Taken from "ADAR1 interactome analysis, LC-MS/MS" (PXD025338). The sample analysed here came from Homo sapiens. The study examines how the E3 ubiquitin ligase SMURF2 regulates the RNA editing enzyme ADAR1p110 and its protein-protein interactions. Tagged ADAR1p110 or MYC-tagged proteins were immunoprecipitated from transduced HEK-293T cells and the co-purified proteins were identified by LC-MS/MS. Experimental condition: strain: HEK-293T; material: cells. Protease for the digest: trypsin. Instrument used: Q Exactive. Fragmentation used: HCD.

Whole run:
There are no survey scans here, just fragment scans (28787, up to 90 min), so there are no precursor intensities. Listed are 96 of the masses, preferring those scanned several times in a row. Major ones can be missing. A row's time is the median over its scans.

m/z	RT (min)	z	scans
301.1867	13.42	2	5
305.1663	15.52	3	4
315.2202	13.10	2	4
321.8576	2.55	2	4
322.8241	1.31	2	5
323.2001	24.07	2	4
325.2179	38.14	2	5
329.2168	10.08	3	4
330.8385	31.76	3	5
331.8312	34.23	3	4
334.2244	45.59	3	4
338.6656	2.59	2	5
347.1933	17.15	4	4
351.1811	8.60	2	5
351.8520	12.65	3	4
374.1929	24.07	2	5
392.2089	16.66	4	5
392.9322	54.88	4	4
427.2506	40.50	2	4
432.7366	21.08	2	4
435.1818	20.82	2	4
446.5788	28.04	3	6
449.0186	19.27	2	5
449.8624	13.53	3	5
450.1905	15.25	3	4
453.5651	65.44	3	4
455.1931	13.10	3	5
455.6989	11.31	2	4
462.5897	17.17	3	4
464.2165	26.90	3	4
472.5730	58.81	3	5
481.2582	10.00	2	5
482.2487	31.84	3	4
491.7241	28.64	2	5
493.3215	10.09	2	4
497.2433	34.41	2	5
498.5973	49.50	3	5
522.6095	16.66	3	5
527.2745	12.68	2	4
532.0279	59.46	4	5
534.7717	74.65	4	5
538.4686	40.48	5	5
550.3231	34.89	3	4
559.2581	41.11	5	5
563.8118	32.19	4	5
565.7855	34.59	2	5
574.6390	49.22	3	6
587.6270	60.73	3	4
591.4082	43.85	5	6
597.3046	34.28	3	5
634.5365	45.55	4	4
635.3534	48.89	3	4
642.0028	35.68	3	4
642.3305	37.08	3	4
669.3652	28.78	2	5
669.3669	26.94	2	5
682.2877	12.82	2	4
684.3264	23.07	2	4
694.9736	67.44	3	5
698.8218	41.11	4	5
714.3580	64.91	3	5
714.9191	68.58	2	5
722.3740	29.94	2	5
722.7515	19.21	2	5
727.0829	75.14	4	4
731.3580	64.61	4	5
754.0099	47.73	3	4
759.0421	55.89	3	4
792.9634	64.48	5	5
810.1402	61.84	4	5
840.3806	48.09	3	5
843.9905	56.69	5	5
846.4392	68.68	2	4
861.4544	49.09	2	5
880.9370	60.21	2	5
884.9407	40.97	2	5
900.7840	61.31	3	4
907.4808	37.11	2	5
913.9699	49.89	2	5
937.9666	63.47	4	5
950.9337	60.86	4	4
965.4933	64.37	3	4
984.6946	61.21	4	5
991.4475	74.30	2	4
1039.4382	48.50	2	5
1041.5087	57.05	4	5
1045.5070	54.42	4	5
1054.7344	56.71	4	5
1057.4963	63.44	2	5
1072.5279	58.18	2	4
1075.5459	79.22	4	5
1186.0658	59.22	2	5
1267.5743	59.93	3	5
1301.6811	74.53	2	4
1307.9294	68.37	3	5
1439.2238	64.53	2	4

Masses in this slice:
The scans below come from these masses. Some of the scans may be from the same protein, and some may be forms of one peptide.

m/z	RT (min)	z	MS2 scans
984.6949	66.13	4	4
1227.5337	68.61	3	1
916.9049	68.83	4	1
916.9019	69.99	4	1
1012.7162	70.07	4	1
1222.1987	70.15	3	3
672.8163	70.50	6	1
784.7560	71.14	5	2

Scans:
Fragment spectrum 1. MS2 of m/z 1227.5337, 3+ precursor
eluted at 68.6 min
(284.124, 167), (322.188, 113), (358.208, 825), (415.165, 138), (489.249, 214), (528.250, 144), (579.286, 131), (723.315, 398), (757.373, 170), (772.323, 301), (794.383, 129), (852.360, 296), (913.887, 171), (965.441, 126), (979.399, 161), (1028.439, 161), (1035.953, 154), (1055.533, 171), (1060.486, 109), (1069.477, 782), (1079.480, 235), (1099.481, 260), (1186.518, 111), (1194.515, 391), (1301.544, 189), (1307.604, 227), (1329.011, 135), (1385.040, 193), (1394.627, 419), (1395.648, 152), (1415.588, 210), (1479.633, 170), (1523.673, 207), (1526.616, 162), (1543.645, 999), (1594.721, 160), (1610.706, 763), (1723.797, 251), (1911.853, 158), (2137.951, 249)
Proposed sequence: ALHGEATNSM(ox)ASDNQPEGMISESLDNLESM(ox)MPNK
Certainty: 0.95
Assigned peaks:
(284.124, 167) (internal-PEG), (322.188, 113) (b3), (358.208, 825) (y3), (415.165, 138) (internal-PEGM), (489.249, 214) (y4), (528.250, 144) (internal-PEGMI), (579.286, 131) (b6), (723.315, 398) (y6), (757.373, 170) (?), (772.323, 301) (b15 2+), (794.383, 129) (b8), (852.360, 296) (y7), (913.887, 171) (b18 2+), (965.441, 126) (y8), (979.399, 161) (b19 2+), (1028.439, 161) (b10), (1035.953, 154) (b20 2+), (1055.533, 171) (?), (1060.486, 109) (y19-H2O 2+), (1069.477, 782) (y19 2+), (1079.480, 235) (y9), (1099.481, 260) (b11), (1186.518, 111) (b12), (1194.515, 391) (y10), (1301.544, 189) (b13), (1307.604, 227) (y11), (1329.011, 135) (?), (1385.040, 193) (?), (1394.627, 419) (y12), (1395.648, 152) (?), (1415.588, 210) (b14), (1479.633, 170) (b28 2+), (1523.673, 207) (y13), (1526.616, 162) (b15-NH3), (1543.645, 999) (b15), (1594.721, 160) (?), (1610.706, 763) (y14), (1723.797, 251) (y15), (1911.853, 158) (y17), (2137.951, 249) (y19)

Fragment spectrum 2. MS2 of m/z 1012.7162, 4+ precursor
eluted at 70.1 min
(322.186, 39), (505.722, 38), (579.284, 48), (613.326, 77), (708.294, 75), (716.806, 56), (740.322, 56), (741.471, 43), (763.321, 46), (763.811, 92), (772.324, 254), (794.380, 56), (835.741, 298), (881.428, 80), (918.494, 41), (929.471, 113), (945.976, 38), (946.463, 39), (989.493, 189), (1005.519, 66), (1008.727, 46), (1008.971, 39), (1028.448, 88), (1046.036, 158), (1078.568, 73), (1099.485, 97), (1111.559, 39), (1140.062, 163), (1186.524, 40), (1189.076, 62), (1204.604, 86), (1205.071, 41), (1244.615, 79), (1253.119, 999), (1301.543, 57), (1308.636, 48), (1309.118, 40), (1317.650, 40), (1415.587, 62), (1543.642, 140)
Compared with scan 1, the neutral mass is about 367.26 Da heavier. Shared peaks include that scan's b8, b10, b11, b12, b13, b14, b15 and b15 2+. Shifted by that mass, divided by the ion's charge: that scan's y19 2+ to 1253.119 (y22 2+ here).
Proposed sequence: ALHGEATNSM(ox)ASDNQPEGMISESLDNLESMMPNKVRK
Certainty: 0.90
Assigned peaks:
(322.186, 39) (b3), (505.722, 38) (b10-H2O 2+), (579.284, 48) (b6), (613.326, 77) (?), (708.294, 75) (b14 2+), (716.806, 56) (?), (740.322, 56) (?), (741.471, 43) (y6), (763.321, 46) (b15-H2O 2+), (763.811, 92) (b15-NH3 2+), (772.324, 254) (b15 2+), (794.380, 56) (b8), (835.741, 298) (y22 3+), (881.428, 80) (b9), (918.494, 41) (?), (929.471, 113) (?), (945.976, 38) (y16 2+), (946.463, 39) (?), (989.493, 189) (y17 2+), (1005.519, 66) (?), (1008.727, 46) (?), (1008.971, 39) (?), (1028.448, 88) (b10), (1046.036, 158) (y18 2+), (1078.568, 73) (?), (1099.485, 97) (b11), (1111.559, 39) (y19 2+), (1140.062, 163) (y20 2+), (1186.524, 40) (b12), (1189.076, 62) (?), (1204.604, 86) (y21 2+), (1205.071, 41) (?), (1244.615, 79) (y22-NH3 2+), (1253.119, 999) (y22 2+), (1301.543, 57) (b13), (1308.636, 48) (y23-NH3 2+), (1309.118, 40) (?), (1317.650, 40) (?), (1415.587, 62) (b14), (1543.642, 140) (b15)

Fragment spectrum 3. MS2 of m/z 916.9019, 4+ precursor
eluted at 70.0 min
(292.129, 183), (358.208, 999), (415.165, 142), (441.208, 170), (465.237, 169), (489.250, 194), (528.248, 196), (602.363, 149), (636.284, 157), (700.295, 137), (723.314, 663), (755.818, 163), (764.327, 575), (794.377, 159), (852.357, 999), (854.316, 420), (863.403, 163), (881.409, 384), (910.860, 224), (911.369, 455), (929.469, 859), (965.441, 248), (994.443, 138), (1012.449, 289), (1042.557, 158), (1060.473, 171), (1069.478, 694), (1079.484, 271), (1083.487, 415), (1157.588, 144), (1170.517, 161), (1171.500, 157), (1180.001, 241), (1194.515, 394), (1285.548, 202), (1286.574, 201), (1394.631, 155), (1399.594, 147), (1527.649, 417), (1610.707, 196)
Against scan 1, the neutral mass is about 16.00 Da lighter. The peaks in common include that scan's y6, y7, y8, y9, y10, y12, y14 and y19 2+. Moved by the same mass: scan 1's b10 to 1012.449, b11 to 1083.487, b12 to 1170.517, b13 to 1285.548, b14 to 1399.594.
Proposed sequence: ALHGEATNSMASDNQPEGMISESLDNLESM(ox)MPNK
Certainty: 0.90
Alternatives: ALHGEATNSMASDNQPEGMISESLDNLESMM(ox)PNK, probability 0.10
Positional isomers that this scan does not fully resolve.
Assigned peaks for the first candidate:
(292.129, 183) (?), (358.208, 999) (y3), (415.165, 142) (internal-PEGM), (441.208, 170) (b9 2+), (465.237, 169) (?), (489.250, 194) (y4), (528.248, 196) (internal-PEGMI), (602.363, 149) (?), (636.284, 157) (y5), (700.295, 137) (b14 2+), (723.314, 663) (y6), (755.818, 163) (b15-NH3 2+), (764.327, 575) (b15 2+), (794.377, 159) (b8), (852.357, 999) (y7), (854.316, 420) (?), (863.403, 163) (b9-H2O), (881.409, 384) (b9), (910.860, 224) (?), (911.369, 455) (?), (929.469, 859) (?), (965.441, 248) (y8), (994.443, 138) (b10-H2O), (1012.449, 289) (b10), (1042.557, 158) (?), (1060.473, 171) (y19-H2O 2+), (1069.478, 694) (y19 2+), (1079.484, 271) (y9), (1083.487, 415) (b11), (1157.588, 144) (?), (1170.517, 161) (b12), (1171.500, 157) (?), (1180.001, 241) (?), (1194.515, 394) (y10), (1285.548, 202) (b13), (1286.574, 201) (?), (1394.631, 155) (y12), (1399.594, 147) (b14), (1527.649, 417) (b15), (1610.707, 196) (y14)

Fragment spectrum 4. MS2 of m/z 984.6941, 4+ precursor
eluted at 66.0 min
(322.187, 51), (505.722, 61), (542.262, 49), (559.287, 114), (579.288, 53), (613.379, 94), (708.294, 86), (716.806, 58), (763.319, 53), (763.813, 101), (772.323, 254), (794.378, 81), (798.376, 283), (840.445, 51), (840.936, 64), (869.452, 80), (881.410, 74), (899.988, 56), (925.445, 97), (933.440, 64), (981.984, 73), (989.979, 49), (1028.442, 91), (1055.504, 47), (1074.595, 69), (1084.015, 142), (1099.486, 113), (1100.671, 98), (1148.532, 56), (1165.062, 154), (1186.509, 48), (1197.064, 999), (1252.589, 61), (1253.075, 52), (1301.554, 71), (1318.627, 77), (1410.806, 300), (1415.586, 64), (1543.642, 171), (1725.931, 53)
Proposed sequence: ALHGEATNSM(ox)ASDNQPEGMISESLDNLESM(ox)MPNKVR
Certainty: 0.50
Alternatives: ALHGEATNSM(ox)ASDNQPEGMISESLDNLESMM(ox)PNKVR, probability 0.35; another sequence or form, probability 0.15
Positional isomers that this scan does not fully resolve.
Assigned peaks for the first candidate:
(322.187, 51) (b3), (505.722, 61) (b10-H2O 2+), (542.262, 49) (?), (559.287, 114) (?), (579.288, 53) (b6), (613.379, 94) (y5), (708.294, 86) (b14 2+), (716.806, 58) (?), (763.319, 53) (b15-H2O 2+), (763.813, 101) (b15-NH3 2+), (772.323, 254) (b15 2+), (794.378, 81) (b8), (798.376, 283) (y21 3+), (840.445, 51) (?), (840.936, 64) (?), (869.452, 80) (?), (881.410, 74) (b9), (899.988, 56) (?), (925.445, 97) (?), (933.440, 64) (y16 2+), (981.984, 73) (?), (989.979, 49) (y17 2+), (1028.442, 91) (b10), (1055.504, 47) (y18 2+), (1074.595, 69) (?), (1084.015, 142) (y19 2+), (1099.486, 113) (b11), (1100.671, 98) (?), (1148.532, 56) (y20 2+), (1165.062, 154) (y21-CH4SO 2+), (1186.509, 48) (b12), (1197.064, 999) (y21 2+), (1252.589, 61) (y22-NH3 2+), (1253.075, 52) (?), (1301.554, 71) (b13), (1318.627, 77) (?), (1410.806, 300) (?), (1415.586, 64) (b14), (1543.642, 171) (b15), (1725.931, 53) (?)

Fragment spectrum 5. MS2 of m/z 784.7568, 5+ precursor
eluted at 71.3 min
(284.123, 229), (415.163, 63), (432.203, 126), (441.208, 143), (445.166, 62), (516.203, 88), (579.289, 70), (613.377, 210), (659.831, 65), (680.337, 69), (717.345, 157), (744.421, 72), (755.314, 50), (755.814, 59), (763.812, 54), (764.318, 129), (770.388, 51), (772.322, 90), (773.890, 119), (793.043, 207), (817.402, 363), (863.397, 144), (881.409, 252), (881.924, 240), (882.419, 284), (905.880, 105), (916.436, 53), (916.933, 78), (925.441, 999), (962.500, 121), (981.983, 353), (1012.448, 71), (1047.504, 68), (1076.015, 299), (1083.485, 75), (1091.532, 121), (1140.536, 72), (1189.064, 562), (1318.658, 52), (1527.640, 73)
Relative to scan 2, the neutral mass is about 128.09 Da lighter. Shared peaks include that scan's b6, b9 and b15 2+. Shifted by that mass, divided by the ion's charge: that scan's y6 to 613.377 (y5 here), y16 2+ to 881.924 (y15 2+ here), y17 2+ to 925.441 (y16 2+ here), y18 2+ to 981.983 (y17 2+ here), y19 2+ to 1047.504 (y18 2+ here).
Proposed sequence: ALHGEATNSM(ox)ASDNQPEGMISESLDNLESMMPNKVR
Certainty: 0.90
Alternatives: ALHGEATNSMASDNQPEGM(ox)ISESLDNLESMMPNKVR, probability 0.05
Positional isomers that this scan does not fully resolve.
Assigned peaks for the first candidate:
(284.123, 229) (internal-PEG), (415.163, 63) (internal-PEGM), (432.203, 126) (b9-H2O 2+), (441.208, 143) (b9 2+), (445.166, 62) (internal-SDNQ), (516.203, 88) (?), (579.289, 70) (b6), (613.377, 210) (y5), (659.831, 65) (y11 2+), (680.337, 69) (b7), (717.345, 157) (y12 2+), (744.421, 72) (y6), (755.314, 50) (?), (755.814, 59) (?), (763.812, 54) (b15-NH3 2+), (764.318, 129) (?), (770.388, 51) (?), (772.322, 90) (b15 2+), (773.890, 119) (y13 2+), (793.043, 207) (y21 3+), (817.402, 363) (y14 2+), (863.397, 144) (b9-H2O), (881.409, 252) (b9), (881.924, 240) (y15 2+), (882.419, 284) (y15 2+ 13C), (905.880, 105) (?), (916.436, 53) (y16-H2O 2+), (916.933, 78) (y16-NH3 2+), (925.441, 999) (y16 2+), (962.500, 121) (?), (981.983, 353) (y17 2+), (1012.448, 71) (?), (1047.504, 68) (y18 2+), (1076.015, 299) (y19 2+), (1083.485, 75) (?), (1091.532, 121) (y9), (1140.536, 72) (y20 2+), (1189.064, 562) (y21 2+), (1318.658, 52) (y11), (1527.640, 73) (?)

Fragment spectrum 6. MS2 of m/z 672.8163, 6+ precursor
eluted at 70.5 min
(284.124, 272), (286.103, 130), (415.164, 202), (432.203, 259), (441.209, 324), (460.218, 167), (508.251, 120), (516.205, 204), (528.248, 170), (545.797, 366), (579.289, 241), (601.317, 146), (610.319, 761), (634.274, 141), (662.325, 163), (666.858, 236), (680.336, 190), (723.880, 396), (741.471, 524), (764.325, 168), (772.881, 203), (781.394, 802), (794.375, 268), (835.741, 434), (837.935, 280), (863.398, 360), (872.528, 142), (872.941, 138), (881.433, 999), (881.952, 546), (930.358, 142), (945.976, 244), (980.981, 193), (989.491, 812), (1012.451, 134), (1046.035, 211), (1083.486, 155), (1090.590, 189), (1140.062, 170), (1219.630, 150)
Compared with scan 2, the neutral mass is about 15.98 Da lighter. Recurring here: scan 2's b6, b8, y6, y16 2+, y17 2+, y18 2+, y20 2+ and y22 3+. Moved by the same mass, divided by the ion's charge: scan 2's b10 to 1012.451, b11 to 1083.486, b15 2+ to 764.325.
Proposed sequence: ALHGEATNSMASDNQPEGMISESLDNLESMMPNKVRK
Certainty: 0.99
Assigned peaks:
(284.124, 272) (internal-PEG), (286.103, 130) (?), (415.164, 202) (internal-PEGM), (432.203, 259) (b9-H2O 2+), (441.209, 324) (b9 2+), (460.218, 167) (?), (508.251, 120) (b5), (516.205, 204) (?), (528.248, 170) (internal-PEGMI), (545.797, 366) (y9 2+), (579.289, 241) (b6), (601.317, 146) (y10-H2O 2+), (610.319, 761) (y10 2+), (634.274, 141) (b13-H2O 2+), (662.325, 163) (b7-H2O), (666.858, 236) (y11 2+), (680.336, 190) (b7), (723.880, 396) (y12 2+), (741.471, 524) (y6), (764.325, 168) (b15 2+), (772.881, 203) (y13-NH3 2+), (781.394, 802) (y13 2+), (794.375, 268) (b8), (835.741, 434) (y22 3+), (837.935, 280) (y14 2+), (863.398, 360) (b9-H2O), (872.528, 142) (?), (872.941, 138) (y15-NH3 2+), (881.433, 999) (?), (881.952, 546) (?), (930.358, 142) (?), (945.976, 244) (y16 2+), (980.981, 193) (y17-NH3 2+), (989.491, 812) (y17 2+), (1012.451, 134) (b10), (1046.035, 211) (y18 2+), (1083.486, 155) (b11), (1090.590, 189) (y9), (1140.062, 170) (y20 2+), (1219.630, 150) (y10)

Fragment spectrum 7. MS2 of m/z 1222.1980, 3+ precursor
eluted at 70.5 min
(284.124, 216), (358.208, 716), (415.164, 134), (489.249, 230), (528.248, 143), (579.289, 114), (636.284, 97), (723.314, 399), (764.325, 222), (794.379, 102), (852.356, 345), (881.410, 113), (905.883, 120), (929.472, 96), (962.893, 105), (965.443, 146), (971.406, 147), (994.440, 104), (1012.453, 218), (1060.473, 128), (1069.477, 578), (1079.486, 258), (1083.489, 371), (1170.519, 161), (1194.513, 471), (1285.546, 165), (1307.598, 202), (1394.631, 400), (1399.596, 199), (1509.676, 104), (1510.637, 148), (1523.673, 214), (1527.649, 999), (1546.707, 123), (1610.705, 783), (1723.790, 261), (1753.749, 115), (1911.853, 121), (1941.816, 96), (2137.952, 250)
Same neutral mass as scan 3, in a different charge state and at about the same time. Shared peaks include scan 3's y6, y7, y8, y9, y10, y12, y14 and y19 2+.
Proposed sequence: ALHGEATNSMASDNQPEGMISESLDNLESM(ox)MPNK
Certainty: 0.95
Assigned peaks:
(284.124, 216) (internal-PEG), (358.208, 716) (y3), (415.164, 134) (internal-PEGM), (489.249, 230) (y4), (528.248, 143) (internal-PEGMI), (579.289, 114) (b6), (636.284, 97) (y5), (723.314, 399) (y6), (764.325, 222) (b15 2+), (794.379, 102) (b8), (852.356, 345) (y7), (881.410, 113) (b9), (905.883, 120) (b18 2+), (929.472, 96) (?), (962.893, 105) (b19-NH3 2+), (965.443, 146) (y8), (971.406, 147) (b19 2+), (994.440, 104) (b10-H2O), (1012.453, 218) (b10), (1060.473, 128) (y19-H2O 2+), (1069.477, 578) (y19 2+), (1079.486, 258) (y9), (1083.489, 371) (b11), (1170.519, 161) (b12), (1194.513, 471) (y10), (1285.546, 165) (b13), (1307.598, 202) (y11), (1394.631, 400) (y12), (1399.596, 199) (b14), (1509.676, 104) (?), (1510.637, 148) (?), (1523.673, 214) (y13), (1527.649, 999) (b15), (1546.707, 123) (y14-CH4SO), (1610.705, 783) (y14), (1723.790, 261) (y15), (1753.749, 115) (b17), (1911.853, 121) (y17), (1941.816, 96) (b19), (2137.952, 250) (y19)

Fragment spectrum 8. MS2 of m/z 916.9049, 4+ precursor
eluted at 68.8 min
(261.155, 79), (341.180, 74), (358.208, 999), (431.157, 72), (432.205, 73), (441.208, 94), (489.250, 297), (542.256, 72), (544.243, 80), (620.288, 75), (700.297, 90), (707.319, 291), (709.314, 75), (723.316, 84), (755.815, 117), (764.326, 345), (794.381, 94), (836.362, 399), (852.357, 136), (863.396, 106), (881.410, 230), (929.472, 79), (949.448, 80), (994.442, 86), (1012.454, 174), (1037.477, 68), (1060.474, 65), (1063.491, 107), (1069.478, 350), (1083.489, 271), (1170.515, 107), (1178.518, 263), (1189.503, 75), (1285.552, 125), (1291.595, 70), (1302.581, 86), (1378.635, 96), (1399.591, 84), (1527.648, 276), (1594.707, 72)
Same precursor as scan 3. A modification may sit on another residue here, which would move the fragments between the two sites. Recurring here: that scan's b13, b14, b14 2+, b15, b15 2+, y3, y4 and y19 2+.
Proposed sequence: ALHGEATNSMASDNQPEGM(ox)ISESLDNLESMMPNK
Certainty: 0.99
Assigned peaks:
(261.155, 79) (y2), (341.180, 74) (y3-NH3), (358.208, 999) (y3), (431.157, 72) (internal-PEGM(ox)), (432.205, 73) (b9-H2O 2+), (441.208, 94) (b9 2+), (489.250, 297) (y4), (542.256, 72) (?), (544.243, 80) (internal-PEGM(ox)I), (620.288, 75) (y5), (700.297, 90) (b14 2+), (707.319, 291) (y6), (709.314, 75) (?), (723.316, 84) (?), (755.815, 117) (b15-NH3 2+), (764.326, 345) (b15 2+), (794.381, 94) (b8), (836.362, 399) (y7), (852.357, 136) (?), (863.396, 106) (b9-H2O), (881.410, 230) (b9), (929.472, 79) (?), (949.448, 80) (y8), (994.442, 86) (b10-H2O), (1012.454, 174) (b10), (1037.477, 68) (y19-CH4SO 2+), (1060.474, 65) (y19-H2O 2+), (1063.491, 107) (y9), (1069.478, 350) (y19 2+), (1083.489, 271) (b11), (1170.515, 107) (b12), (1178.518, 263) (y10), (1189.503, 75) (?), (1285.552, 125) (b13), (1291.595, 70) (y11), (1302.581, 86) (?), (1378.635, 96) (y12), (1399.591, 84) (b14), (1527.648, 276) (b15), (1594.707, 72) (y14)

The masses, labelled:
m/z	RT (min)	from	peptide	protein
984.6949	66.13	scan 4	ALHGEATNSM(ox)ASDNQPEGMISESLDNLESM(ox)MPNKVR (site uncertain)	ADAR
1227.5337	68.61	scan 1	ALHGEATNSM(ox)ASDNQPEGMISESLDNLESM(ox)MPNK	ADAR
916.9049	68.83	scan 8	ALHGEATNSMASDNQPEGM(ox)ISESLDNLESMMPNK	ADAR
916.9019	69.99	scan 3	ALHGEATNSMASDNQPEGMISESLDNLESM(ox)MPNK (site uncertain)	ADAR
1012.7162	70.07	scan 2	ALHGEATNSM(ox)ASDNQPEGMISESLDNLESMMPNKVRK	ADAR
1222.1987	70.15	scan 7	ALHGEATNSMASDNQPEGMISESLDNLESM(ox)MPNK	ADAR
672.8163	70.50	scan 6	ALHGEATNSMASDNQPEGMISESLDNLESMMPNKVRK	ADAR
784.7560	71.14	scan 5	ALHGEATNSM(ox)ASDNQPEGMISESLDNLESMMPNKVR (site uncertain)	ADAR

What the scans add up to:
- Scans 1, 2, 3, 4, 5, 6, 7 and 8: 3 peptides of Double-stranded RNA-specific adenosine deaminase (ADAR, P55265). These scans cover residues 679-715 of its 1226 residues.